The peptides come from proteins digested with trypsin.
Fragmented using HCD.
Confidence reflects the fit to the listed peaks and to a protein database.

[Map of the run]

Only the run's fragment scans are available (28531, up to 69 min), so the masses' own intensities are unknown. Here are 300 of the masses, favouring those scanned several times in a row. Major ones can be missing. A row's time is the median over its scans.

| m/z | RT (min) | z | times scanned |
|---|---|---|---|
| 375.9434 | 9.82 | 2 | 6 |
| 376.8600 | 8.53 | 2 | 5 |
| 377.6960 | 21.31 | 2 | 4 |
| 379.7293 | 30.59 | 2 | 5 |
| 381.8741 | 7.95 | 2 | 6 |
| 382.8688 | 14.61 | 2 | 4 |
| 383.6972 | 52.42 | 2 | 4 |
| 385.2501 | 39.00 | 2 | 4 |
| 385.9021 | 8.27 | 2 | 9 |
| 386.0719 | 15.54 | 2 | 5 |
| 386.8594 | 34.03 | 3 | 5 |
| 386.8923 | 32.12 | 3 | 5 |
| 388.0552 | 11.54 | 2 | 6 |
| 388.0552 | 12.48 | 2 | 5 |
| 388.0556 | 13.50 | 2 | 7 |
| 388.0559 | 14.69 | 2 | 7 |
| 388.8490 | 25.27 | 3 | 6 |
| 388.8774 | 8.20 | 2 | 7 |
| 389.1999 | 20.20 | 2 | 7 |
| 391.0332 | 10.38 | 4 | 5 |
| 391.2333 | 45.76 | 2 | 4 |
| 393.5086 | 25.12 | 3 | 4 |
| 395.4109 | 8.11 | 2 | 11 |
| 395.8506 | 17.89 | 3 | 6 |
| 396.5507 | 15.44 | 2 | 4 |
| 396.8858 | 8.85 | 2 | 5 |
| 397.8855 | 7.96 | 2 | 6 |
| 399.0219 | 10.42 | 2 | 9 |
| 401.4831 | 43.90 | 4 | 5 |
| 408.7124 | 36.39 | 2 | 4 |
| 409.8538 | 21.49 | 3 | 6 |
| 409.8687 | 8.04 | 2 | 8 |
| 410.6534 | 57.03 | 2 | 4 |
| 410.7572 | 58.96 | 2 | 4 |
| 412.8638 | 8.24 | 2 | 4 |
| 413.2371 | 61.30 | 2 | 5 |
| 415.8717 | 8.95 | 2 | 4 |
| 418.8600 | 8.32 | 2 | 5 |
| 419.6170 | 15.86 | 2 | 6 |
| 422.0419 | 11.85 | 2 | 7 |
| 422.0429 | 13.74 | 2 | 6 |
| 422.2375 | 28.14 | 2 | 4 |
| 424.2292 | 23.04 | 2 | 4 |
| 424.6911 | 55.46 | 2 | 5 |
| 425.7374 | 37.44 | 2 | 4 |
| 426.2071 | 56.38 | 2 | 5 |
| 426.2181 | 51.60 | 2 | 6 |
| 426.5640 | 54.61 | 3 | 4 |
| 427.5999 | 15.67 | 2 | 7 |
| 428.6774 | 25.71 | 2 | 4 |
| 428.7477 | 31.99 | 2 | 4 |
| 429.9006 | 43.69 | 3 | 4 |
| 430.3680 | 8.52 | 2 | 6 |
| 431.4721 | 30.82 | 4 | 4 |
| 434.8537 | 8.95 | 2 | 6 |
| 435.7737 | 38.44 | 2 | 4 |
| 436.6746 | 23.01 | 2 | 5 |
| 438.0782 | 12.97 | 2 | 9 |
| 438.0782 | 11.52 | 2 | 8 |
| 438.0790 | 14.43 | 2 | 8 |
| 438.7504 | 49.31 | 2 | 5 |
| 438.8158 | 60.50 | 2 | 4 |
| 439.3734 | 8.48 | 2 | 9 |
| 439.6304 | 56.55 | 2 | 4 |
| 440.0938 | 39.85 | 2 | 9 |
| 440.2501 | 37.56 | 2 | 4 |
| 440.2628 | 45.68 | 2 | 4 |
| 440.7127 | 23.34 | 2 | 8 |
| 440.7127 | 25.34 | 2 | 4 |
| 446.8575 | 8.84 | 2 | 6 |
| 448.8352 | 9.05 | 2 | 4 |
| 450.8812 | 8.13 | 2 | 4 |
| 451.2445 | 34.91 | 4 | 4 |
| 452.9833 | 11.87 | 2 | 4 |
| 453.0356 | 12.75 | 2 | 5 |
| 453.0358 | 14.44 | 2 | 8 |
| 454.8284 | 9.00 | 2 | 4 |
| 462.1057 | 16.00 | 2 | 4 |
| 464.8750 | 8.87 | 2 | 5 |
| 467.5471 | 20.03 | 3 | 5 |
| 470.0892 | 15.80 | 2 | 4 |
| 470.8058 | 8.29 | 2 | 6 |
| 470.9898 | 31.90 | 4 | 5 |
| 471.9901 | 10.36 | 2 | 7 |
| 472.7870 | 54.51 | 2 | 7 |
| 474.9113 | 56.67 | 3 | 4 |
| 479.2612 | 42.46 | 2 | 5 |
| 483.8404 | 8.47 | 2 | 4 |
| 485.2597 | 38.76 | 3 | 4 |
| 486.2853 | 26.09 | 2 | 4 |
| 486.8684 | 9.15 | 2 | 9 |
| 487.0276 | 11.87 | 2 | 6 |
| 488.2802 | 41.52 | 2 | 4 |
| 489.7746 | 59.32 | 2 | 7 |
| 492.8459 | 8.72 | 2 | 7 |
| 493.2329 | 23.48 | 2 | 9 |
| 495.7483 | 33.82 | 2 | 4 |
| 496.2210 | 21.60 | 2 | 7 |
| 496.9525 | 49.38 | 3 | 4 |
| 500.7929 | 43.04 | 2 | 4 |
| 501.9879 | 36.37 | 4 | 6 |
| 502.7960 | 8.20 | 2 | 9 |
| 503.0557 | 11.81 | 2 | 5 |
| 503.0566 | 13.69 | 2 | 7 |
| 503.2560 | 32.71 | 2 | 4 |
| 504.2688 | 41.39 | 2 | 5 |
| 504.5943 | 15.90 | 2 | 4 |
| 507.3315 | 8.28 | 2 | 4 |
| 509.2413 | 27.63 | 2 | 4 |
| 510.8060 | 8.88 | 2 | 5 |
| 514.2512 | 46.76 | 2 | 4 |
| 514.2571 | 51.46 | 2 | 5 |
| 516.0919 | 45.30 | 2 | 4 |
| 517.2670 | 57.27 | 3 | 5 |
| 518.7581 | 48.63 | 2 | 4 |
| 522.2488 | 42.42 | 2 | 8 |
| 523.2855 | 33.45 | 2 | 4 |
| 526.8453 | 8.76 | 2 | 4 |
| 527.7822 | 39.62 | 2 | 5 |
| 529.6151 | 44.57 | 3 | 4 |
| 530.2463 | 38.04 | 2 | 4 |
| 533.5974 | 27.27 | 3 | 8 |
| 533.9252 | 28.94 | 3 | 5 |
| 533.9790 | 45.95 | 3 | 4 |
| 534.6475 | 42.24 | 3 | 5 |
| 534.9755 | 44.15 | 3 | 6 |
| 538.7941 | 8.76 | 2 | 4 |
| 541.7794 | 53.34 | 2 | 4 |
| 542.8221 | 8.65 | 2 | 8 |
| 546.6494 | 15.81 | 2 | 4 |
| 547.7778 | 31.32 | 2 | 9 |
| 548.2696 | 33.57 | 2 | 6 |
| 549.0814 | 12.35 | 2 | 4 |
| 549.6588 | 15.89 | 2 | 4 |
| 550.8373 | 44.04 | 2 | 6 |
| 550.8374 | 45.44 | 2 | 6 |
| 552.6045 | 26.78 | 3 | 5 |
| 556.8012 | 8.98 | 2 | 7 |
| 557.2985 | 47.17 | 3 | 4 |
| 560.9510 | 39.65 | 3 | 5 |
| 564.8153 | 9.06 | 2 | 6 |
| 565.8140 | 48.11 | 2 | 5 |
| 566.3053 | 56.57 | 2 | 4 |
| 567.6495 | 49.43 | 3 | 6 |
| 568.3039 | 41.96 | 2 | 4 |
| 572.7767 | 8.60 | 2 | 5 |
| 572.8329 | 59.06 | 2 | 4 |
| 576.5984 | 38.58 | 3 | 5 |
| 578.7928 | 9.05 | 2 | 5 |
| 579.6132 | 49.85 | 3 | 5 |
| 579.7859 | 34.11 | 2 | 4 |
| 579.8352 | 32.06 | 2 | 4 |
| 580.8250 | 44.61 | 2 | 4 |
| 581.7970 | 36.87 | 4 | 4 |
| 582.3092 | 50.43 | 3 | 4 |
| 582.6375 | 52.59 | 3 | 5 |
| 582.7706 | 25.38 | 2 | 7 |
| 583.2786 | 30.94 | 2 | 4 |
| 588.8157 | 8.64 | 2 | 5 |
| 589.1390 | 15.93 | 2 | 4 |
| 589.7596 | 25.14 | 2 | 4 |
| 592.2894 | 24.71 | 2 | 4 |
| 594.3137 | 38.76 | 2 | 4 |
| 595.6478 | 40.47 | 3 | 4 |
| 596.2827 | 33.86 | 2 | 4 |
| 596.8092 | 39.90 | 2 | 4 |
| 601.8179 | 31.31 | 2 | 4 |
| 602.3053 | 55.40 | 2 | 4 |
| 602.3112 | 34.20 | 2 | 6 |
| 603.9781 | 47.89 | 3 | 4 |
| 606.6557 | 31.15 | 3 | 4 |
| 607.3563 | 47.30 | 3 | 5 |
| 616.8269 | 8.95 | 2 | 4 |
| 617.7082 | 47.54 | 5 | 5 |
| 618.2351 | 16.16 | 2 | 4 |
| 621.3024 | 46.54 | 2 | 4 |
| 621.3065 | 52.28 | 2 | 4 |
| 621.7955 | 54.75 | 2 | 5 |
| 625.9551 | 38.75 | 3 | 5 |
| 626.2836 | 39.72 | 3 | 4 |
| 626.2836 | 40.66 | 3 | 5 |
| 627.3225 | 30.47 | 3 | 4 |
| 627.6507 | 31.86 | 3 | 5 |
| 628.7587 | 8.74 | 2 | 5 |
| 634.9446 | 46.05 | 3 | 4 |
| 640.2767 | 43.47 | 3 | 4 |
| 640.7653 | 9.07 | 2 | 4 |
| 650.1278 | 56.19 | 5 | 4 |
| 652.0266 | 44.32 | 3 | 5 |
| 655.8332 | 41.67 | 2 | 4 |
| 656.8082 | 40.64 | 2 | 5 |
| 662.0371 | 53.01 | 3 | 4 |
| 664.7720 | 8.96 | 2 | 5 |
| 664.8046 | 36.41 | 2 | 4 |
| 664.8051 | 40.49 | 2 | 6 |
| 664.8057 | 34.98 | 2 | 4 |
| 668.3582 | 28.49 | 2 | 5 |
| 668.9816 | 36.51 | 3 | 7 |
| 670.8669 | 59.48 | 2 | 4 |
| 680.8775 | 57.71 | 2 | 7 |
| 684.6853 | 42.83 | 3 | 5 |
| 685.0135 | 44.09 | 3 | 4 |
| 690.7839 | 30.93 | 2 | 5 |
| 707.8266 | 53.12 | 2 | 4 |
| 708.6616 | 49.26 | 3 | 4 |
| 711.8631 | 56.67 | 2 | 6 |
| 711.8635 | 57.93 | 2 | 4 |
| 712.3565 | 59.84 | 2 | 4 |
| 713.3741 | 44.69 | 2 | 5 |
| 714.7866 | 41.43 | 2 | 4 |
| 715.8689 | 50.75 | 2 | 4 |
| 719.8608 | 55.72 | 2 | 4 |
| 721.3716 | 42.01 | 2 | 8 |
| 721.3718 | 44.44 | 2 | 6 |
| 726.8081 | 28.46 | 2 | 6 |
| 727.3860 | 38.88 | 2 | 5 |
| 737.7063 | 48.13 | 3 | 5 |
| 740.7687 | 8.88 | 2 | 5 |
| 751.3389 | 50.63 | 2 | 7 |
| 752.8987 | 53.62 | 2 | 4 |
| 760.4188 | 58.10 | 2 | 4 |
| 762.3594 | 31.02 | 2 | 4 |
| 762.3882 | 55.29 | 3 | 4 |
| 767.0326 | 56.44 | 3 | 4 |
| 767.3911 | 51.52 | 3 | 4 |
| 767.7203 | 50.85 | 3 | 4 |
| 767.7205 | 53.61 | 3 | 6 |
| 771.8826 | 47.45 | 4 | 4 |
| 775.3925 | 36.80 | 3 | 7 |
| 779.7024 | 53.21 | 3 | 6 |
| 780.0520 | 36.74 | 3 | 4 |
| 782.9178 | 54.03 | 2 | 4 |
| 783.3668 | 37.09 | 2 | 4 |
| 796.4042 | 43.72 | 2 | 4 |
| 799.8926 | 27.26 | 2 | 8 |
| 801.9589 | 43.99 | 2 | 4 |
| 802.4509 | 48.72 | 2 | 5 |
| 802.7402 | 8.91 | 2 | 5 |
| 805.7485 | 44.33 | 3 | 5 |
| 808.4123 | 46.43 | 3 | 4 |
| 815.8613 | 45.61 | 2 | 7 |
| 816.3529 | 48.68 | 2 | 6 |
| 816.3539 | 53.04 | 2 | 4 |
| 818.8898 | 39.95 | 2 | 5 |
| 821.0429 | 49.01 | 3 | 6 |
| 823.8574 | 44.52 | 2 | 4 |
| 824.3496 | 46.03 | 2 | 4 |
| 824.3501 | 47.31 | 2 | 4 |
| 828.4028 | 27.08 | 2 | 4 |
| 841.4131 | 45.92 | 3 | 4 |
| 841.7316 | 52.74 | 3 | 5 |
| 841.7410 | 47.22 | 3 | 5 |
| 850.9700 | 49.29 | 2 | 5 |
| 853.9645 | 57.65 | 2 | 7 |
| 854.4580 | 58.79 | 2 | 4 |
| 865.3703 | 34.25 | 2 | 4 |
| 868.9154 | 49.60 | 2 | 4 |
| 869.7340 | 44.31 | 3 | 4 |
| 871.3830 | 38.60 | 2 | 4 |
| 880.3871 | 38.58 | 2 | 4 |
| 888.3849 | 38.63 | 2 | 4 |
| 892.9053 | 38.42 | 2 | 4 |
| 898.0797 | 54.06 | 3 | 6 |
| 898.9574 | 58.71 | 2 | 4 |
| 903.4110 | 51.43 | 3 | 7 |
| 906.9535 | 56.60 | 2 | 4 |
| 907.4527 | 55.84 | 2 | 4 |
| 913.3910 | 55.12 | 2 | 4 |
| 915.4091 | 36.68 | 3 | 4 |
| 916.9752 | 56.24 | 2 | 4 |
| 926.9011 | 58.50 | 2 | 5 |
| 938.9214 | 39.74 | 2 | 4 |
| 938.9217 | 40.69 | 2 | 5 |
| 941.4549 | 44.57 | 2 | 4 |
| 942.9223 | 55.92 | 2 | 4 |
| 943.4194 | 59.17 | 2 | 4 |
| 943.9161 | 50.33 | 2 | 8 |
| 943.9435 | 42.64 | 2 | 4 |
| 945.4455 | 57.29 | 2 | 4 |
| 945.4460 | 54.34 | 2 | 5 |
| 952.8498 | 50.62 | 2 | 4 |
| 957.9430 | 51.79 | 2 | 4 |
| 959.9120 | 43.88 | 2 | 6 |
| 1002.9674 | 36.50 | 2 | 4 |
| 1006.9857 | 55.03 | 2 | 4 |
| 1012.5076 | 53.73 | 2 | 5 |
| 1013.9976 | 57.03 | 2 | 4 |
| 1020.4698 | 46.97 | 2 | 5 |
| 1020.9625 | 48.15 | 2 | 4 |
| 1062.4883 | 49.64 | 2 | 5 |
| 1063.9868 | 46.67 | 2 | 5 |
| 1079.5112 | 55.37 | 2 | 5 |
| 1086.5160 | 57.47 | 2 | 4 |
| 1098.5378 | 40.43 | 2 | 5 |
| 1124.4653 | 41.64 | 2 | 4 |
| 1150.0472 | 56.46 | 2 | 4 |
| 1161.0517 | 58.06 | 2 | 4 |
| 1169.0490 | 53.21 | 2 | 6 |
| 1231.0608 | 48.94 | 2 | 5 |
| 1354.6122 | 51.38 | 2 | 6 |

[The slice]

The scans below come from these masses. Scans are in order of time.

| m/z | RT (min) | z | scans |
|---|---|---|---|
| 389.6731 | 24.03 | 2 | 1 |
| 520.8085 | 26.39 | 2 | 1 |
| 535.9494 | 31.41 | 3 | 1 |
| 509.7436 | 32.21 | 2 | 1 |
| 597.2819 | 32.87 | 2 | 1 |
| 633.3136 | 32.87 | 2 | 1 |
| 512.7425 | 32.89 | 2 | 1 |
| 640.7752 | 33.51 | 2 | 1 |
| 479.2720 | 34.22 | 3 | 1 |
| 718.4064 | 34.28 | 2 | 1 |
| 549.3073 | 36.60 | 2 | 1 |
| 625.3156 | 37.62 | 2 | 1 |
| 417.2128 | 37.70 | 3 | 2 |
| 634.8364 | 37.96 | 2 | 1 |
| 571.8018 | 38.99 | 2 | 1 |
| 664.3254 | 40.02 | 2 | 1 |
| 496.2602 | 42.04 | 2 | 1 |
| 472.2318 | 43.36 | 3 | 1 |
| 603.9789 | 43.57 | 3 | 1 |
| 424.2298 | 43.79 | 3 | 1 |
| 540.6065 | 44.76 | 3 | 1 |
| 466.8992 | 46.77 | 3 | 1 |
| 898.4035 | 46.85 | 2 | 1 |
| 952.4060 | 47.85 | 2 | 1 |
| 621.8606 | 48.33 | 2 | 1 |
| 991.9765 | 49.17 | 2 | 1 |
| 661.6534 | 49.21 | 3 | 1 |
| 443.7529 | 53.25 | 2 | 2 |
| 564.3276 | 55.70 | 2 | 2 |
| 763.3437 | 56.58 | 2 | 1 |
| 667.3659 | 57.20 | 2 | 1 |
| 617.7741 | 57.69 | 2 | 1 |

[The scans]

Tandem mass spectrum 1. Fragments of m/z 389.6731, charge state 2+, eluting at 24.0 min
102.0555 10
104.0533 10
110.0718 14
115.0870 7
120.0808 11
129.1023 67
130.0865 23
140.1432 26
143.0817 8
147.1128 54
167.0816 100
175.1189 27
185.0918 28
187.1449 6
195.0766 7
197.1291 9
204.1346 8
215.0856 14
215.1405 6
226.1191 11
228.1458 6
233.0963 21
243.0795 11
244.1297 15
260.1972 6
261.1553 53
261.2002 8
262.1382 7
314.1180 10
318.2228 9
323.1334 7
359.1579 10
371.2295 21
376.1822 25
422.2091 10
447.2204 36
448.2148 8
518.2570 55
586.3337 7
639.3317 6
Candidates, best first: {"EMAADNK": "99%"}
Assignments: 129.1023 [y1-H2O], 518.2570 [y5], 147.1128 [y1], 261.1553 [y2], 447.2204 [y4], 376.1822 [y3], 130.0865 [y1-NH3], 233.0963 [a2], 244.1297 [y2-NH3], 243.0795 [b2-H2O], 314.1180 [b3-H2O], 102.0555 [a1], 104.0533 [imm M], 359.1579 [y3-NH3], 143.0817 [internal AA], 115.0870 [internal AA-CO]

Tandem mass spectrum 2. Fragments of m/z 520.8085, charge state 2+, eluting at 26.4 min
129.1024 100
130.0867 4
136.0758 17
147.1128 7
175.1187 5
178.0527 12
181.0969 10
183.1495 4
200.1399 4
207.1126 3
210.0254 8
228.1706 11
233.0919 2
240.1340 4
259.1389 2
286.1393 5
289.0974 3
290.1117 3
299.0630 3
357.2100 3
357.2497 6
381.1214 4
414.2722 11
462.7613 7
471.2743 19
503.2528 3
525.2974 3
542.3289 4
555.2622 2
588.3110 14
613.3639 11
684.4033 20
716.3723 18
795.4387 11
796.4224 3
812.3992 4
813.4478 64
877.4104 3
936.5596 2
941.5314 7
Candidates, best first: {"VKEAAQGPLK": "99%"}
Assignments: 129.1024 [y1-H2O], 813.4478 [y8], 684.4033 [y7], 471.2743 [y9++], 414.2722 [y4], 795.4387 [y8-H2O], 228.1706 [b2], 613.3639 [y6], 147.1128 [y1], 462.7613 [y9-NH3++], 357.2497 [y3], 542.3289 [y5], 130.0867 [y1-NH3], 796.4224 [y8-NH3], 525.2974 [y5-NH3], 357.2100 [b3]

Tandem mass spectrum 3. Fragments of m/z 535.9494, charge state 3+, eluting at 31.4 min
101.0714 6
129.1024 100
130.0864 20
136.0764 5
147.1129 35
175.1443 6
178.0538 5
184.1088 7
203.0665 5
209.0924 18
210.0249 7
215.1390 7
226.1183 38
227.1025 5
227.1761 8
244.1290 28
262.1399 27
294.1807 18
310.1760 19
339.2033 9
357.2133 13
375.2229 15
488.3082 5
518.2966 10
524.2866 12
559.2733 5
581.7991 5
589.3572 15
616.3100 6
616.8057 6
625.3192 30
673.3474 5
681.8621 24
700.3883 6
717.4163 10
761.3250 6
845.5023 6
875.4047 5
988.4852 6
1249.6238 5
Candidates, best first: {"DKISDSDKQTILDK": "99%"}
Assignments: 129.1024 [y1-H2O], 226.1183 [b2-H2O], 147.1129 [y1], 625.3192 [y11++], 244.1290 [b2], 262.1399 [y2], 681.8621 [y12++], 130.0864 [y1-NH3], 375.2229 [y3], 589.3572 [y5], 357.2133 [b3], 524.2866 [y9++], 717.4163 [y6], 339.2033 [b3-H2O], 227.1761 [internal IL], 215.1390 [internal TI], 700.3883 [y6-NH3], 616.8057 [y11-NH3++], 845.5023 [y7], 101.0714 [imm Q], 761.3250 [b7], 616.3100 [b11++], 1249.6238 [y11], 227.1025 [b2-NH3], 203.0665 [internal SD], 488.3082 [y4], 673.3474 [y12-NH3++], 559.2733 [b5], 581.7991 [y10++]

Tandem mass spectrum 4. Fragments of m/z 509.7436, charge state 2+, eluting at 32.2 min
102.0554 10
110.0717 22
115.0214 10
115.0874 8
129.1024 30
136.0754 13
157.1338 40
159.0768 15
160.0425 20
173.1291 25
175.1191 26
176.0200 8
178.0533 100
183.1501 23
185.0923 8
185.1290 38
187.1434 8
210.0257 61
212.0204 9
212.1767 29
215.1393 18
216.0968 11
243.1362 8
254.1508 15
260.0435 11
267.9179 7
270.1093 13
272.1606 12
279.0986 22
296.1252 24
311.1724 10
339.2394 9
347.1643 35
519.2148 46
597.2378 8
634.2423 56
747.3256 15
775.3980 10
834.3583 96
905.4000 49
Candidates, best first: {"IASLDGDGDR": "99%"}
Assignments: 834.3583 [y8], 634.2423 [y6], 905.4000 [y9], 519.2148 [y5], 157.1338 [a2], 185.1290 [b2], 347.1643 [y3], 175.1191 [y1], 747.3256 [y7], 159.0768 [internal AS], 254.1508 [b3-H2O], 272.1606 [b3]

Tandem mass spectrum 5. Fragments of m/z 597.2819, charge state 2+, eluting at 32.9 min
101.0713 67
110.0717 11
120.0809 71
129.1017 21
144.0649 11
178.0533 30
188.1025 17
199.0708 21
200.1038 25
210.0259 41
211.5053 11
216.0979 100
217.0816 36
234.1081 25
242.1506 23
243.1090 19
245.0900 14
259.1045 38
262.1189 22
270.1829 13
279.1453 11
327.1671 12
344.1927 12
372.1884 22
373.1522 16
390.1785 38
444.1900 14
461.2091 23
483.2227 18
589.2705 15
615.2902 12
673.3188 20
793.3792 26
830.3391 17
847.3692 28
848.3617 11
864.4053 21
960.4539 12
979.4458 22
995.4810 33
Candidates, best first: {"FNQAQSGNIQS": "99%"}
Assignments: 216.0979 [y2-H2O], 120.0809 [imm F], 101.0713 [imm Q], 390.1785 [b3], 259.1045 [internal SGN], 217.0816 [y2-NH3], 847.3692 [b8], 234.1081 [y2], 200.1038 [internal QA], 242.1506 [internal IQ], 461.2091 [b4], 372.1884 [internal SGNI], 262.1189 [b2], 243.1090 [internal NQ], 830.3391 [b8-NH3], 373.1522 [b3-NH3], 589.2705 [b5], 245.0900 [b2-NH3], 444.1900 [b4-NH3], 960.4539 [b9]

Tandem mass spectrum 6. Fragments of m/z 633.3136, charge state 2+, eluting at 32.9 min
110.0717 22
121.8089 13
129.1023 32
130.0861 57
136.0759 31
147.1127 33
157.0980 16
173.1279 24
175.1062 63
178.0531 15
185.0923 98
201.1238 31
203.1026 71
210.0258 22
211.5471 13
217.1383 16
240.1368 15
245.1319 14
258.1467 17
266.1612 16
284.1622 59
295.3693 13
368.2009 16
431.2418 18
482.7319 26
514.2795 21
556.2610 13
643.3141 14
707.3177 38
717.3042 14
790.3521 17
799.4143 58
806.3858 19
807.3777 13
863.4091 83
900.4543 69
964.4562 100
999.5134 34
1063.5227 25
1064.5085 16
Candidates, best first: {"TTVTGVEM[Oxidation]FHK": "99%"}
Assignments: 964.4562 [y8], 185.0923 [b2-H2O], 863.4091 [y7], 203.1026 [b2], 900.4543 [y8-CH4SO], 175.1062 [a2], 284.1622 [b3-H2O], 799.4143 [y7-CH4SO], 130.0861 [y1-NH3], 707.3177 [y5], 147.1127 [y1], 129.1023 [y1-H2O], 201.1238 [internal TV], 482.7319 [y8++], 1063.5227 [y9], 173.1279 [internal TV-CO], 110.0717 [imm H], 514.2795 [y4-CH4SO], 806.3858 [y6], 431.2418 [y3], 258.1467 [internal VTG], 157.0980 [internal GV], 266.1612 [y2-H2O]

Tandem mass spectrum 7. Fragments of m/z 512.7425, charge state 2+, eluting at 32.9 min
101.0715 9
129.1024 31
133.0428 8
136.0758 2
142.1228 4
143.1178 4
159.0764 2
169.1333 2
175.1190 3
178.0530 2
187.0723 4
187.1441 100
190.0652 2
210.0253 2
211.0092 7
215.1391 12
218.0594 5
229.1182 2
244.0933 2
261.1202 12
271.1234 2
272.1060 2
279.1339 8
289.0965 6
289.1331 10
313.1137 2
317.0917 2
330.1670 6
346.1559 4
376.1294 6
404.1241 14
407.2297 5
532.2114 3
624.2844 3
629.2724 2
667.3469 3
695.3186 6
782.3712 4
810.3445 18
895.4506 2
Candidates, best first: {"TIDAGC[Carbamidomethyl]KPY": "99%"}
Assignments: 187.1441 [a2], 810.3445 [y7], 404.1241 [internal DAGC[Carbamidomethyl]], 215.1391 [b2], 289.1331 [internal C[Carbamidomethyl]K], 133.0428 [imm C(cam)], 279.1339 [y2], 289.0965 [internal AGC[Carbamidomethyl]], 330.1670 [b3], 695.3186 [y6], 407.2297 [y3], 218.0594 [internal GC[Carbamidomethyl]], 346.1559 [internal GC[Carbamidomethyl]K], 187.0723 [internal DA], 624.2844 [y5], 244.0933 [internal DAG], 136.0758 [imm Y], 229.1182 [internal ID], 159.0764 [internal DA-CO], 190.0652 [internal GC[Carbamidomethyl]-CO]

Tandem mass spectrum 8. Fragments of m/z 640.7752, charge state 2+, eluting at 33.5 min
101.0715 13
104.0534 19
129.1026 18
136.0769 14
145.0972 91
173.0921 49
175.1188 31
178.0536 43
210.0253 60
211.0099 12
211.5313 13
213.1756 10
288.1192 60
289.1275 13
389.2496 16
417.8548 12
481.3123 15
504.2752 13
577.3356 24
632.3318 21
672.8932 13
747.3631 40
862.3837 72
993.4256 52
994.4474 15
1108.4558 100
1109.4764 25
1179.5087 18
Candidates, best first: {"TADMDDQDTLR": "99%"}
Assignments: 1108.4558 [y9], 145.0972 [a2], 862.3837 [y7], 288.1192 [b3], 993.4256 [y8], 173.0921 [b2], 747.3631 [y6], 175.1188 [y1], 632.3318 [y5], 104.0534 [imm M], 1179.5087 [y10], 389.2496 [y3], 504.2752 [y4], 101.0715 [imm Q]

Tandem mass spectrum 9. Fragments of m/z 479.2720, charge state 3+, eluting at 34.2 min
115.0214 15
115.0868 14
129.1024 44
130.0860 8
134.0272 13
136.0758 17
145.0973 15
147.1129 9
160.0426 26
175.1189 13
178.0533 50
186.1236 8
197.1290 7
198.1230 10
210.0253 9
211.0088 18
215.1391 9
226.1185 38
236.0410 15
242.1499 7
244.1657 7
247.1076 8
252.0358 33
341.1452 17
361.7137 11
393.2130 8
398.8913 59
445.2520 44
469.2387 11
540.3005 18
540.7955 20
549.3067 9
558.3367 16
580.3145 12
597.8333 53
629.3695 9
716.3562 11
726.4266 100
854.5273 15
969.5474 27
Candidates, best first: {"AGIPQDKPALGVNR": "99%"}
Assignments: 726.4266 [y7], 398.8913 [y11+++], 597.8333 [y11++], 445.2520 [y4], 969.5474 [y9], 540.7955 [y10-NH3++], 540.3005 [y10-H2O++], 341.1452 [internal PQD], 558.3367 [y5], 854.5273 [y8], 175.1189 [y1], 469.2387 [internal PQDK], 629.3695 [y6], 549.3067 [y10++], 242.1499 [b3]

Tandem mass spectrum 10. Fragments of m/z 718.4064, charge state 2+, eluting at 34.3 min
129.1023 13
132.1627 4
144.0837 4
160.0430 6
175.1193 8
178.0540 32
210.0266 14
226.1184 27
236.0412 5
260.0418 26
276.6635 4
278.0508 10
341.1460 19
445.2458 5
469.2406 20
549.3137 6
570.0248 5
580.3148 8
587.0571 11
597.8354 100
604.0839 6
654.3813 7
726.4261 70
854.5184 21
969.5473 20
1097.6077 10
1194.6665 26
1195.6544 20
Same neutral mass as scan 9, in a different charge state and at about the same time. Shared peaks include scan 9's y1, y4, y7, y8, y9, y10++ and y11++.
Candidates, best first: {"AGIPQDKPALGVNR": "99%"}
Assignments: 597.8354 [y11++], 726.4261 [y7], 226.1184 [internal PQ], 1194.6665 [y11], 854.5184 [y8], 969.5473 [y9], 469.2406 [internal PQDK], 341.1460 [internal PQD], 1097.6077 [y10], 175.1193 [y1], 654.3813 [y12++], 549.3137 [y10++], 445.2458 [y4]

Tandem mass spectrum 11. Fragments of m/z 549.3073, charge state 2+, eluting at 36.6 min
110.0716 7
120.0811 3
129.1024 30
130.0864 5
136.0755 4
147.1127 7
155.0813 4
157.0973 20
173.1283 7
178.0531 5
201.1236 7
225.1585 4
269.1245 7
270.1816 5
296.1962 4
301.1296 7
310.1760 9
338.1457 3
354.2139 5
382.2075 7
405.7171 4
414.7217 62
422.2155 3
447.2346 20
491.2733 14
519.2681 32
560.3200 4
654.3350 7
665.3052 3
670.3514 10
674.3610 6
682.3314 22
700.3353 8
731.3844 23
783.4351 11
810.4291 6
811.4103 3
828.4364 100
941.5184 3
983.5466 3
Candidates, best first: {"GVIPGNLHYK": "99%"}
Assignments: 828.4364 [y7], 414.7217 [y7++], 519.2681 [internal PGNLH], 129.1024 [a2], 731.3844 [y6], 682.3314 [internal PGNLHY], 157.0973 [b2], 447.2346 [y3], 310.1760 [y2], 382.2075 [internal IPGN], 147.1127 [y1], 110.0716 [imm H], 301.1296 [internal HY], 269.1245 [internal PGN], 674.3610 [y5], 130.0864 [y1-NH3], 270.1816 [b3], 560.3200 [y4], 136.0755 [imm Y], 155.0813 [internal PG], 941.5184 [y8], 811.4103 [y7-NH3], 422.2155 [internal GNLH]

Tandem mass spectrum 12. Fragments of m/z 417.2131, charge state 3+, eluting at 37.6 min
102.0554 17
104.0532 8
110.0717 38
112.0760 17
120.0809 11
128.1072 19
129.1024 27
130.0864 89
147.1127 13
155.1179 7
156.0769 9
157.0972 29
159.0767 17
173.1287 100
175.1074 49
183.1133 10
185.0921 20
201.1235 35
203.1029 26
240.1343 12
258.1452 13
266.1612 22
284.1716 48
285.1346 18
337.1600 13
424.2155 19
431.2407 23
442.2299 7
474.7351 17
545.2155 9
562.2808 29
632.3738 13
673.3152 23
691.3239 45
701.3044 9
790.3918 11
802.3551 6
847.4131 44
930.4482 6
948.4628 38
Relative to scan 6, this peptide measures about 16.00 Da lighter. The peaks in common include that scan's b2, y1 and y3. Shifted by that mass, divided by the ion's charge: that scan's y5 to 691.3239, y6 to 790.3918, y7 to 847.4131, y8 to 948.4628, y8++ to 474.7351.
Candidates, best first: {"TTVTGVEMFHK": "99%"}
Assignments: 173.1287 [internal TV-CO], 130.0864 [y1-NH3], 175.1074 [a2], 284.1716 [y2], 691.3239 [y5], 847.4131 [y7], 948.4628 [y8], 110.0717 [imm H], 201.1235 [internal TV], 157.0972 [internal GV], 562.2808 [y4], 129.1024 [y1-H2O], 203.1029 [b2], 431.2407 [y3], 673.3152 [y5-H2O], 266.1612 [y2-H2O], 185.0921 [b2-H2O], 285.1346 [internal FH], 159.0767 [internal TG], 474.7351 [y8++], 102.0554 [imm E], 258.1452 [internal VTG], 147.1127 [y1], 337.1600 [y5-H2O++], 240.1343 [internal VTG-H2O], 790.3918 [y6], 120.0809 [imm F], 183.1133 [internal TV-H2O], 545.2155 [internal EMFH], 104.0532 [imm M], 442.2299 [b5-H2O], 930.4482 [y8-H2O]

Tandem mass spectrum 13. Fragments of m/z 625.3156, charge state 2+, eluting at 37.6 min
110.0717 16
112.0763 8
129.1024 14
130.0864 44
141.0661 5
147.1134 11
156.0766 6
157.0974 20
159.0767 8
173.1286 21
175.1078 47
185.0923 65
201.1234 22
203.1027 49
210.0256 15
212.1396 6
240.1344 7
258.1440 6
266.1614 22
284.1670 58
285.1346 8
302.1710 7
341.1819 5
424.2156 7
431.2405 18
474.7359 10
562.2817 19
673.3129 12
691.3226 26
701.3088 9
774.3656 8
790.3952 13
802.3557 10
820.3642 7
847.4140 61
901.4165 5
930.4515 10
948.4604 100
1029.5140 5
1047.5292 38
Same neutral mass as scan 12, at another charge and at about the same time. Recurring here: that scan's y1, y3, y4, y5, y6, y7, y8 and y8++.
Candidates, best first: {"TTVTGVEMFHK": "99%"}
Assignments: 948.4604 [y8], 185.0923 [b2-H2O], 847.4140 [y7], 203.1027 [b2], 175.1078 [a2], 130.0864 [y1-NH3], 1047.5292 [y9], 691.3226 [y5], 201.1234 [internal TV], 266.1614 [y2-H2O], 173.1286 [internal TV-CO], 157.0974 [internal GV], 562.2817 [y4], 431.2405 [y3], 110.0717 [imm H], 129.1024 [y1-H2O], 790.3952 [y6], 673.3129 [y5-H2O], 147.1134 [y1], 930.4515 [y8-H2O], 474.7359 [y8++], 285.1346 [internal FH], 159.0767 [internal TG], 240.1344 [internal VTG-H2O], 302.1710 [b3], 258.1440 [internal VTG], 1029.5140 [y9-H2O], 141.0661 [internal TG-H2O]

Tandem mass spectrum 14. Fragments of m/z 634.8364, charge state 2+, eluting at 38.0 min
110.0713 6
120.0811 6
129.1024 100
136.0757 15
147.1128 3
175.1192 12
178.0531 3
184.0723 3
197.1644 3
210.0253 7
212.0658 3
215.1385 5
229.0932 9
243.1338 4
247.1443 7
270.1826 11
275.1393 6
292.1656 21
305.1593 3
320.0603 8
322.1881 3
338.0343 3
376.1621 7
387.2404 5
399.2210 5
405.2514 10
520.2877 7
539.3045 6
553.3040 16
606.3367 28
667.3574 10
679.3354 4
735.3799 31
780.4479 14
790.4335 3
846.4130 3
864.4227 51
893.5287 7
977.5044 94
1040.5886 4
Candidates, best first: {"YKLEEGGAVFR": "99%"}
Assignments: 977.5044 [y9], 864.4227 [y8], 735.3799 [y7], 606.3367 [y6], 292.1656 [b2], 553.3040 [y10++], 136.0757 [imm Y], 175.1192 [y1], 405.2514 [b3], 247.1443 [internal VF], 275.1393 [b2-NH3], 120.0811 [imm F], 387.2404 [b3-H2O], 215.1385 [internal LE-CO], 243.1338 [internal LE], 322.1881 [y2], 305.1593 [y2-NH3], 846.4130 [y8-H2O]

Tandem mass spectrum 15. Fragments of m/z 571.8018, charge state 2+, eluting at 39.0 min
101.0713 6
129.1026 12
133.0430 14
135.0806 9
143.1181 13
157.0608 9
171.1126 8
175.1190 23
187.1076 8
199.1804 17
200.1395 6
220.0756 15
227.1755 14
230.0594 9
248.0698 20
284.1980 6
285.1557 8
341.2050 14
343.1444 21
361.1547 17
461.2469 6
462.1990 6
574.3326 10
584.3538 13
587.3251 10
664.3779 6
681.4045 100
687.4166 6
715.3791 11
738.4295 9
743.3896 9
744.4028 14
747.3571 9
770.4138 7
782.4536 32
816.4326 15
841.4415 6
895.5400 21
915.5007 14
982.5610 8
Candidates, best first: {"C[Carbamidomethyl]SLTPPQALR": "99%"}
Assignments: 681.4045 [y6], 782.4536 [y7], 175.1190 [y1], 343.1444 [b3-H2O], 895.5400 [y8], 248.0698 [b2], 361.1547 [b3], 220.0756 [a2], 133.0430 [a1], 341.2050 [y6++], 584.3538 [y5], 230.0594 [b2-H2O], 982.5610 [y9], 101.0713 [imm Q], 664.3779 [y6-NH3], 462.1990 [b4]

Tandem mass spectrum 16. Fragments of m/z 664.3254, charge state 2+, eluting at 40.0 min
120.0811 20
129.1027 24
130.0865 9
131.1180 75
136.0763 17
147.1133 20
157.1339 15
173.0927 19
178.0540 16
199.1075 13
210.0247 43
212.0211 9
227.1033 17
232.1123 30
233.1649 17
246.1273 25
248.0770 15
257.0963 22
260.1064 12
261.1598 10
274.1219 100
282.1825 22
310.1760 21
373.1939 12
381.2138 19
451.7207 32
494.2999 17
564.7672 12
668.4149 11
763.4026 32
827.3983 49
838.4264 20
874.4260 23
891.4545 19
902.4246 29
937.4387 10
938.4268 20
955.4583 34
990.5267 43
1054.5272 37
Candidates, best first: {"LC[Carbamidomethyl]VQGM[Oxidation]ELAYK": "99%"}
Assignments: 274.1219 [b2], 827.3983 [y7], 990.5267 [y9-CH4SO], 1054.5272 [y9], 955.4583 [y8], 763.4026 [y7-CH4SO], 246.1273 [a2], 129.1027 [y1-H2O], 310.1760 [y2], 938.4268 [y8-NH3], 147.1133 [y1], 381.2138 [y3], 891.4545 [y8-CH4SO], 136.0763 [imm Y], 494.2999 [y4], 373.1939 [b3], 937.4387 [y8-H2O], 130.0865 [y1-NH3]

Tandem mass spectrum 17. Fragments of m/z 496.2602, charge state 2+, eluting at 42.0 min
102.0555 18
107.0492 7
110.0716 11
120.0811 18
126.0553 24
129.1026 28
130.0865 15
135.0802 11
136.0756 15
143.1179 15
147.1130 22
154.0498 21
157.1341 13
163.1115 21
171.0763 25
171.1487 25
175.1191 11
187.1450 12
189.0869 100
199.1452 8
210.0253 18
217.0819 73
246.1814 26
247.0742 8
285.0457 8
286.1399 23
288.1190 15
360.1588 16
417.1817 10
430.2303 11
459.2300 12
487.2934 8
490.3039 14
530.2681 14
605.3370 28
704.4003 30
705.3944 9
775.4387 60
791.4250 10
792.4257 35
Candidates, best first: {"SEAVDMLVK": "99%"}
Assignments: 189.0869 [a2], 217.0819 [b2], 775.4387 [y7], 704.4003 [y6], 129.1026 [y1-H2O], 605.3370 [y5], 246.1814 [y2], 286.1399 [internal AVD], 147.1130 [y1], 102.0555 [imm E], 360.1588 [internal DML], 288.1190 [b3], 130.0865 [y1-NH3], 490.3039 [y4], 459.2300 [internal VDML], 417.1817 [internal AVDM], 247.0742 [internal DM]

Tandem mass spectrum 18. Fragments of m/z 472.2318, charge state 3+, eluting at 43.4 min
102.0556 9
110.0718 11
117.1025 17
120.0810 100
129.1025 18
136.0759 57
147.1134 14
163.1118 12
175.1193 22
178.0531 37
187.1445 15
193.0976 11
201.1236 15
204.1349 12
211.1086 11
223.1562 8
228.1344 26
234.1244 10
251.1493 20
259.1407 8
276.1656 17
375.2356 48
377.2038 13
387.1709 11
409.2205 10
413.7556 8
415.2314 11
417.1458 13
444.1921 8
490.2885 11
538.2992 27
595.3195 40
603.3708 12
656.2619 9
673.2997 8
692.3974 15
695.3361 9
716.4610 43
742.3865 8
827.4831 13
Candidates, best first: {"R[Deamidated]VM[Oxidation]GPDFGYVTR": "90%"}
Assignments: 120.0810 [b2-H2O++], 136.0759 [imm Y], 375.2356 [y3], 595.3195 [y5], 538.2992 [y4], 175.1193 [y1], 276.1656 [y2], 201.1236 [internal VT], 417.1458 [internal M[Oxidation]GPD], 387.1709 [b3-NH3], 444.1921 [b4-NH3], 742.3865 [y6], 259.1407 [y2-NH3], 673.2997 [b6]

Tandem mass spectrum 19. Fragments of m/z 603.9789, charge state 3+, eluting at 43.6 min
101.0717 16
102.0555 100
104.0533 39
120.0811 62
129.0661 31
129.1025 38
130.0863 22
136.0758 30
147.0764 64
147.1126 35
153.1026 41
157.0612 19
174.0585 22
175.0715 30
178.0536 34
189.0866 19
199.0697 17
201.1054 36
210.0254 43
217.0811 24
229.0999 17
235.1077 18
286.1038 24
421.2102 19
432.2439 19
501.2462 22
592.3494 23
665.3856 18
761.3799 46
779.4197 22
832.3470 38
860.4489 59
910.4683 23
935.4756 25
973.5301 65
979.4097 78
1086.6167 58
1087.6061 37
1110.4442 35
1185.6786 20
Candidates, best first: {"SSESSFVILVNEENKK": "90%"}
Assignments: 102.0555 [imm E], 973.5301 [y8], 147.0764 [a2], 120.0811 [imm F], 860.4489 [y7], 1086.6167 [y9], 761.3799 [y6], 129.1025 [y1-H2O], 147.1126 [y1], 175.0715 [b2], 286.1038 [b3-H2O], 130.0863 [y1-NH3], 1185.6786 [y10], 157.0612 [b2-H2O], 421.2102 [internal SSFV]

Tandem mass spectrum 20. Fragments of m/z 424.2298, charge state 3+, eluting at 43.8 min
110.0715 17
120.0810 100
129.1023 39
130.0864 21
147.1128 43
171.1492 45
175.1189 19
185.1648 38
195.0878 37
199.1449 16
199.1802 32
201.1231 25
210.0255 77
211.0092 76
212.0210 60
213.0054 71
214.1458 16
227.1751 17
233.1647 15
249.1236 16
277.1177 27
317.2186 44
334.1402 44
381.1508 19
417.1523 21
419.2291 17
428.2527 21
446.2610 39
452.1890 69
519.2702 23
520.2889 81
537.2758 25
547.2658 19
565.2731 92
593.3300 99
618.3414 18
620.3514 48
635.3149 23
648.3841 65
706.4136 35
Candidates, best first: {"GHGEALLFEGIK": "99%"}
Assignments: 120.0810 [imm F], 593.3300 [y5], 565.2731 [b6], 452.1890 [b5], 334.1402 [internal FEG], 317.2186 [y3], 147.1128 [y1], 129.1023 [y1-H2O], 446.2610 [y4], 195.0878 [b2], 706.4136 [y6], 199.1802 [internal LL-CO], 277.1177 [internal FE], 537.2758 [a6], 130.0864 [y1-NH3], 428.2527 [y4-H2O], 547.2658 [b6-H2O], 381.1508 [b4], 110.0715 [imm H], 227.1751 [internal LL], 249.1236 [internal FE-CO]

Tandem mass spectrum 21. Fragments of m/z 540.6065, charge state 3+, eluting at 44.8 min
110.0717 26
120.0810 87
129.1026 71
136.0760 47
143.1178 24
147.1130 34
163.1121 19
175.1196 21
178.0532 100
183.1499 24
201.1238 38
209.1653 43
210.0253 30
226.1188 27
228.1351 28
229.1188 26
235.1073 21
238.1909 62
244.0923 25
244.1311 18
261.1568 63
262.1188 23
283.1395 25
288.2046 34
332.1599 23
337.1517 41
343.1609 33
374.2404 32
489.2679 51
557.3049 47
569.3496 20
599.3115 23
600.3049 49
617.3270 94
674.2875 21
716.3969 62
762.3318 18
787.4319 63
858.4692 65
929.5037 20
Candidates, best first: {"IDFNNSAAAVQDINK": "99%"}
Assignments: 617.3270 [y5], 120.0810 [imm F], 129.1026 [y1-H2O], 858.4692 [y8], 261.1568 [y2], 787.4319 [y7], 716.3969 [y6], 489.2679 [y4], 600.3049 [y5-NH3], 201.1238 [a2], 147.1130 [y1], 343.1609 [internal VQD], 374.2404 [y3], 228.1351 [internal VQ], 229.1188 [b2], 244.0923 [internal QD], 262.1188 [internal FN], 599.3115 [y5-H2O], 929.5037 [y9], 244.1311 [y2-NH3]

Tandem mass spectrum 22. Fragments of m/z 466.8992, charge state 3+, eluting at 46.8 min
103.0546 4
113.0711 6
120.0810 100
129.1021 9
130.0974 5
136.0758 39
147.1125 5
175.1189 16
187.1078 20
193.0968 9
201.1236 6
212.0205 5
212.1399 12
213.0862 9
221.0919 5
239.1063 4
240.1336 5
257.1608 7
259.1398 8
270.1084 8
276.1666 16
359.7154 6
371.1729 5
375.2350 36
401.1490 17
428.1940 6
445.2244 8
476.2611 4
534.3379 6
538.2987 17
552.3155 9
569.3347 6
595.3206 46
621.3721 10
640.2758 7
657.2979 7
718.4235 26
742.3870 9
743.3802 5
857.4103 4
Against scan 18, this peptide measures about 16.00 Da lighter. Recurring here: scan 18's y1, y2, y3, y4, y5 and y6. Moved by the same mass: scan 18's b6 to 657.2979.
Candidates, best first: {"R[Deamidated]VMGPDFGYVTR": "90%"}
Assignments: 120.0810 [b2-H2O++], 595.3206 [y5], 136.0758 [imm Y], 375.2350 [y3], 401.1490 [internal MGPD], 538.2987 [y4], 175.1189 [y1], 276.1666 [y2], 193.0968 [internal GY-CO], 213.0862 [internal PD], 742.3870 [y6], 445.2244 [b4], 259.1398 [y2-NH3], 270.1084 [internal GPD], 640.2758 [b6-NH3], 657.2979 [b6], 257.1608 [b2], 201.1236 [internal VT], 428.1940 [b4-NH3], 221.0919 [internal GY], 371.1729 [b3-NH3], 130.0974 [a1], 240.1336 [b2-NH3], 857.4103 [y7]

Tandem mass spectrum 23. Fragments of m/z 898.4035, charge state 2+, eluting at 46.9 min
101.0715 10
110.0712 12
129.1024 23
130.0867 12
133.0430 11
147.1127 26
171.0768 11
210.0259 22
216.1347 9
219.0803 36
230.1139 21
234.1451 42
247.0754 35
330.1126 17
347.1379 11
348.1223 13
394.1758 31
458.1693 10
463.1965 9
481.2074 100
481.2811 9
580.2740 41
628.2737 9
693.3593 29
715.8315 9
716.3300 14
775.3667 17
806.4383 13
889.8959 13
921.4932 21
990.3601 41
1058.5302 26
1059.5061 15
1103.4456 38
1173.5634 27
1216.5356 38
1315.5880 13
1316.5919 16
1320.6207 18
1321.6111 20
Candidates, best first: {"DMTQFDHDIIVSC[Carbamidomethyl]SK": "99%"}
Assignments: 481.2074 [y4], 234.1451 [y2], 580.2740 [y5], 990.3601 [b8], 1103.4456 [b9], 1216.5356 [b10], 219.0803 [a2], 247.0754 [b2], 394.1758 [y3], 693.3593 [y6], 1173.5634 [y10], 1058.5302 [y9], 147.1127 [y1], 129.1024 [y1-H2O], 230.1139 [internal TQ], 1320.6207 [y11], 330.1126 [b3-H2O], 775.3667 [y13++], 1316.5919 [b11 iso1], 716.3300 [y12-NH3++], 1315.5880 [b11], 806.4383 [y7], 348.1223 [b3], 889.8959 [precursor-NH3++], 110.0712 [imm H], 130.0867 [y1-NH3], 133.0430 [imm C(cam)], 347.1379 [internal VSC[Carbamidomethyl]], 101.0715 [imm Q], 458.1693 [b4-H2O], 463.1965 [y4-H2O], 715.8315 [y12-H2O++], 216.1347 [y2-H2O]

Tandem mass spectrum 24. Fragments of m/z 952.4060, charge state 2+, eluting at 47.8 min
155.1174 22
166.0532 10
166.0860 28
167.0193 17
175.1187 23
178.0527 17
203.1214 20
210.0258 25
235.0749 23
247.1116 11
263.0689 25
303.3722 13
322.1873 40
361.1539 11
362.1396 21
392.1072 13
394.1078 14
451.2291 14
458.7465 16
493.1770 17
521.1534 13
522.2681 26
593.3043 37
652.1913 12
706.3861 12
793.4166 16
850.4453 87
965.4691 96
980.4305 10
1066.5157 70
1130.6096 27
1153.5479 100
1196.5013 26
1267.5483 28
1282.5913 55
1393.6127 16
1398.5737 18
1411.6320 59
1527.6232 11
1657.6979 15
Candidates, best first: {"FGTAEMATDDLTTEDMR": "90%"}
Assignments: 1267.5483 [y11], 1196.5013 [y10], 175.1187 [y1], 1398.5737 [y12], 1527.6232 [y13], 980.4305 [y8]
Likely interfering peptide: VM[Oxidation]NMEESNNGSLSAEFK, 2+, precursor 951.91. Ions: 247.1116 [b2], 361.1539 [b3], 1066.5157 [y10], 1153.5479 [y11], 1282.5913 [y12], 1411.6320 [y13]

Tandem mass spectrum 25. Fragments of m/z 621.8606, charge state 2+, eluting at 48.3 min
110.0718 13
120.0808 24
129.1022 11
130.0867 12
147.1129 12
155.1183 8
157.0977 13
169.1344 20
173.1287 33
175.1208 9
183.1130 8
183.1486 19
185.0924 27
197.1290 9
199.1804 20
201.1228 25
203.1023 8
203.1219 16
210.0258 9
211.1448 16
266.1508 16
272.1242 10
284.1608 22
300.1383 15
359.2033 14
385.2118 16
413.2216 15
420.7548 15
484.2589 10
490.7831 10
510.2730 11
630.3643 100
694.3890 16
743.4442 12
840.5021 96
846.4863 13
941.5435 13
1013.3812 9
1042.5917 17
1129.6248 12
Candidates, best first: {"ISTTPLPMALAK": "99%"}
Assignments: 630.3643 [y6], 840.5021 [y8], 173.1287 [a2], 185.0924 [internal TT-H2O], 201.1228 [b2], 284.1608 [b3-H2O], 183.1486 [internal PL-CO], 1042.5917 [y10], 211.1448 [internal PL], 385.2118 [b4-H2O], 300.1383 [internal PMA], 413.2216 [internal LPMA], 420.7548 [y8++], 941.5435 [y9], 147.1129 [y1], 130.0867 [y1-NH3], 1129.6248 [y11], 743.4442 [y7], 129.1022 [y1-H2O], 510.2730 [internal PLPMA], 484.2589 [internal PMALA], 203.1023 [internal TT], 183.1130 [b2-H2O]

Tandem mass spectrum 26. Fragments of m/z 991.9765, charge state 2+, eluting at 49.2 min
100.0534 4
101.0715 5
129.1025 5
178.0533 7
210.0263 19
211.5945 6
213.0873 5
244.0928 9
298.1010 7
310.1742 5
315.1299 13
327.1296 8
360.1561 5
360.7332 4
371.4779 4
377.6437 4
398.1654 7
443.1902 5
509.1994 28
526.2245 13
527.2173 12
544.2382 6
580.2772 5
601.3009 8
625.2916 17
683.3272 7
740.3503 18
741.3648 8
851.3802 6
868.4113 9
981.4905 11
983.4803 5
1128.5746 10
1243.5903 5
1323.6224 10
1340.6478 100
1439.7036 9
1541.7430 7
Candidates, best first: {"QADQTVPDFLQGGGTASYK": "99%"}
Assignments: 1340.6478 [y13], 740.3503 [b7], 625.2916 [b6-H2O], 526.2245 [b5-H2O], 315.1299 [b3], 527.2173 [b5-NH3], 981.4905 [y10], 1323.6224 [y13-NH3], 1128.5746 [y11], 868.4113 [y9], 244.0928 [internal DQ], 1439.7036 [y14], 298.1010 [b3-NH3], 683.3272 [y7], 851.3802 [y9-NH3], 544.2382 [b5], 983.4803 [precursor-NH3++], 1243.5903 [b11], 443.1902 [b4], 360.1561 [internal PDF], 213.0873 [internal PD], 129.1025 [y1-H2O], 101.0715 [a1], 310.1742 [y2]

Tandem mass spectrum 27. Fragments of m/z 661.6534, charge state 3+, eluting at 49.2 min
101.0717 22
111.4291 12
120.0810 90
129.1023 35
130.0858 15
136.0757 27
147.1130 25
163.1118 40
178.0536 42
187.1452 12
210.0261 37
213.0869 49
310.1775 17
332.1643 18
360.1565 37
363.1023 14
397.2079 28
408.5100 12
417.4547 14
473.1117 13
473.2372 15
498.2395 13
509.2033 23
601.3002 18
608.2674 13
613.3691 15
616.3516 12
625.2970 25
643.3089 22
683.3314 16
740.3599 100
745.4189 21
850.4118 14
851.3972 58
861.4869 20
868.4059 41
Same neutral mass as scan 26, in a different charge state and at about the same time. Recurring here: that scan's b7, y2, y7 and y9.
Candidates, best first: {"QADQTVPDFLQGGGTASYK": "90%"}
Assignments: 740.3599 [b7], 120.0810 [imm F], 851.3972 [y9-NH3], 213.0869 [internal PD], 868.4059 [y9], 360.1565 [internal PDF], 129.1023 [y1-H2O], 397.2079 [y3], 136.0757 [imm Y], 147.1130 [y1], 625.2970 [b6-H2O], 101.0717 [a1], 643.3089 [b6], 601.3002 [internal PDFLQ], 310.1775 [y2], 683.3314 [y7], 130.0858 [y1-NH3], 473.2372 [internal PDFL], 850.4118 [y9-H2O]

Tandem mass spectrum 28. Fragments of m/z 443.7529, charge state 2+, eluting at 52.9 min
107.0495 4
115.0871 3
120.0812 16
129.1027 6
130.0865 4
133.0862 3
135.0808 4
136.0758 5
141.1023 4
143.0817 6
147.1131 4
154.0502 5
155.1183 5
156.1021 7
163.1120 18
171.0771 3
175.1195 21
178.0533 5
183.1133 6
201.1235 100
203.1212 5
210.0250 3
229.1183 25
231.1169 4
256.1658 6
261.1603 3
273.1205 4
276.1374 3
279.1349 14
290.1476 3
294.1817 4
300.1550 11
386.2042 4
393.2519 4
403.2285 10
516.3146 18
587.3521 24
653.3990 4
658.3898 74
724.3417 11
Candidates, best first: {"DIAALLDR": "95%"}
Assignments: 201.1235 [a2], 658.3898 [y6], 229.1183 [b2], 587.3521 [y5], 175.1195 [y1], 516.3146 [y4], 300.1550 [b3], 403.2285 [y3], 256.1658 [internal IAA], 143.0817 [internal AA], 294.1817 [y5++], 386.2042 [y3-NH3], 273.1205 [y2-NH3], 290.1476 [y2], 115.0871 [internal AA-CO]

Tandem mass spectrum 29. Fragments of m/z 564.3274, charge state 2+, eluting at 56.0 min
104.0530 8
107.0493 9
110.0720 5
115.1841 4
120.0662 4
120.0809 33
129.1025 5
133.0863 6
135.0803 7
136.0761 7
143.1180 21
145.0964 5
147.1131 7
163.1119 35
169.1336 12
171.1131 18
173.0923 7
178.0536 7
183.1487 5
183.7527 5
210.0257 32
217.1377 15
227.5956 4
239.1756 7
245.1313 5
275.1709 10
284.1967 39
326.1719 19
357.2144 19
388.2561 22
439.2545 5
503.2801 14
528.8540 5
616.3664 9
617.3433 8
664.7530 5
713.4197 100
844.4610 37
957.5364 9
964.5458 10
Candidates, best first: {"GLIMPLDLGAK": "99%"}
Assignments: 713.4197 [y7], 284.1967 [b3], 844.4610 [y8], 388.2561 [y4], 143.1180 [a2], 326.1719 [internal PLD], 357.2144 [y7++], 171.1131 [b2], 217.1377 [internal IM-CO], 503.2801 [y5], 275.1709 [y3], 957.5364 [y9], 616.3664 [y6], 104.0530 [imm M], 147.1131 [y1], 439.2545 [internal PLDL], 129.1025 [y1-H2O], 245.1313 [internal IM]

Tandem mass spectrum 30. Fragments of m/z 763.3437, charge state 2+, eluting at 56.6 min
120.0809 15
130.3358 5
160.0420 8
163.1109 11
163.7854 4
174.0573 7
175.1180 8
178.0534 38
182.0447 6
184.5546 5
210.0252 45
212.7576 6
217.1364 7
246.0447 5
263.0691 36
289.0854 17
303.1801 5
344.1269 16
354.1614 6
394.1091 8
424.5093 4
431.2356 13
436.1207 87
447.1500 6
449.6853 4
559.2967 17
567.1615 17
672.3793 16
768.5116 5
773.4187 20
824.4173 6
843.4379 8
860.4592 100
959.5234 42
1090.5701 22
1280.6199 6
Candidates, best first: {"[Acetyl]-MDM[Oxidation]MVSTLQQQR": "99%"}
Assignments: 860.4592 [y7], 436.1207 [b3], 959.5234 [y8], 263.0691 [internal DM[Oxidation]], 1090.5701 [y9], 773.4187 [y6], 559.2967 [y4], 289.0854 [b2], 567.1615 [b4], 672.3793 [y5], 431.2356 [y3], 843.4379 [y7-NH3], 394.1091 [internal DM[Oxidation]M], 175.1180 [y1], 174.0573 [b1], 303.1801 [y2]

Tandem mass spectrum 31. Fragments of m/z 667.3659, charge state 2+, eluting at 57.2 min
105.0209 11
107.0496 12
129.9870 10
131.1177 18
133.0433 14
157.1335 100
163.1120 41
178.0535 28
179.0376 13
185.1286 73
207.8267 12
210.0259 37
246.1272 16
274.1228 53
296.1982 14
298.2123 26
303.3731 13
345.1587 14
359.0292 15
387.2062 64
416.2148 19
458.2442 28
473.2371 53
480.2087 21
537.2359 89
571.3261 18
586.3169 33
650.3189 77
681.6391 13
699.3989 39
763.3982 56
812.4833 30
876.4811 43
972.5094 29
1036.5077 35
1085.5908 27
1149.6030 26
Candidates, best first: {"AILC[Carbamidomethyl]LLLGGM[Oxidation]EK": "99%"}
Assignments: 157.1335 [a2], 537.2359 [y5], 650.3189 [y6], 185.1286 [b2], 387.2062 [internal ILC[Carbamidomethyl]], 763.3982 [y7], 274.1228 [internal LC[Carbamidomethyl]], 473.2371 [y5-CH4SO], 876.4811 [y8], 699.3989 [y7-CH4SO], 1036.5077 [y9], 586.3169 [y6-CH4SO], 812.4833 [y8-CH4SO], 458.2442 [b4], 298.2123 [b3], 1149.6030 [y10], 480.2087 [y4], 416.2148 [y4-CH4SO], 571.3261 [b5], 246.1272 [internal LC[Carbamidomethyl]-CO], 133.0433 [imm C(cam)]

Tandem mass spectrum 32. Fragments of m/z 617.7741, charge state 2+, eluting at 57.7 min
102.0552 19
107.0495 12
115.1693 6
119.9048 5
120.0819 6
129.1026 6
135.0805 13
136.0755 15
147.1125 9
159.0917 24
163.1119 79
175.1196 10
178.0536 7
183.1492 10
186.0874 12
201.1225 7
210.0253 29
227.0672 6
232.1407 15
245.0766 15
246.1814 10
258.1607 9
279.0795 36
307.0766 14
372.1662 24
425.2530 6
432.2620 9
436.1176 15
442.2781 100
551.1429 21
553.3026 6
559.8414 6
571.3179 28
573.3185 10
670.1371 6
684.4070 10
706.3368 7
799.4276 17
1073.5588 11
Candidates, best first: {"C[Pyro-carbamidomethyl]YEDLEPIGR": "75%"}
Assignments: 442.2781 [y4], 279.0795 [a2], 571.3179 [y5], 551.1429 [b4], 102.0552 [imm E], 799.4276 [y7], 436.1176 [b3], 232.1407 [y2], 245.0766 [internal ED], 136.0755 [imm Y], 307.0766 [b2], 175.1196 [y1], 684.4070 [y6], 553.3026 [y5-H2O], 227.0672 [internal ED-H2O], 425.2530 [y4-NH3]

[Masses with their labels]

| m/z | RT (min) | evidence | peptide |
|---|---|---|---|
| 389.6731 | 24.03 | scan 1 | EMAADNK |
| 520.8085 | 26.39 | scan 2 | VKEAAQGPLK |
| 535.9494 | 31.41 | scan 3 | DKISDSDKQTILDK |
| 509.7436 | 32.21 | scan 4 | IASLDGDGDR |
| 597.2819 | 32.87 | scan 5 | FNQAQSGNIQS |
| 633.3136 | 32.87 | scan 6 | TTVTGVEM[Oxidation]FHK |
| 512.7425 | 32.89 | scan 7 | TIDAGC[Carbamidomethyl]KPY |
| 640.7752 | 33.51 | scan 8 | TADMDDQDTLR |
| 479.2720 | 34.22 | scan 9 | AGIPQDKPALGVNR |
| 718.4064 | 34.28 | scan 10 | AGIPQDKPALGVNR |
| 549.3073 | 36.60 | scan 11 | GVIPGNLHYK |
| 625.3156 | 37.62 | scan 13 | TTVTGVEMFHK |
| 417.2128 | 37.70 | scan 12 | TTVTGVEMFHK |
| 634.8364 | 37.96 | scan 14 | YKLEEGGAVFR |
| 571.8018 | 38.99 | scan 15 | C[Carbamidomethyl]SLTPPQALR |
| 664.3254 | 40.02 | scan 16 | LC[Carbamidomethyl]VQGM[Oxidation]ELAYK |
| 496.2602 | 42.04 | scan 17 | SEAVDMLVK |
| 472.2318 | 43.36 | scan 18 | R[Deamidated]VM[Oxidation]GPDFGYVTR |
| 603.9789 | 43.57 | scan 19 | SSESSFVILVNEENKK |
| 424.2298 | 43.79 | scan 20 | GHGEALLFEGIK |
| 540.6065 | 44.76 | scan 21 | IDFNNSAAAVQDINK |
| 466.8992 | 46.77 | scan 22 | R[Deamidated]VMGPDFGYVTR |
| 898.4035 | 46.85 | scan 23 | DMTQFDHDIIVSC[Carbamidomethyl]SK |
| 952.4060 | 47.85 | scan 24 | FGTAEMATDDLTTEDMR |
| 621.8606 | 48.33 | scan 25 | ISTTPLPMALAK |
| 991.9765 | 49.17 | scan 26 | QADQTVPDFLQGGGTASYK |
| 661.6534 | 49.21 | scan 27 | QADQTVPDFLQGGGTASYK |
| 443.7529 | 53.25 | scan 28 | DIAALLDR |
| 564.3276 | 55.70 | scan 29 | GLIMPLDLGAK |
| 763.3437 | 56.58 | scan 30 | [Acetyl]-MDM[Oxidation]MVSTLQQQR |
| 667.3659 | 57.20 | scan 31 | AILC[Carbamidomethyl]LLLGGM[Oxidation]EK |
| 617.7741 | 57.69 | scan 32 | C[Pyro-carbamidomethyl]YEDLEPIGR (uncertain) |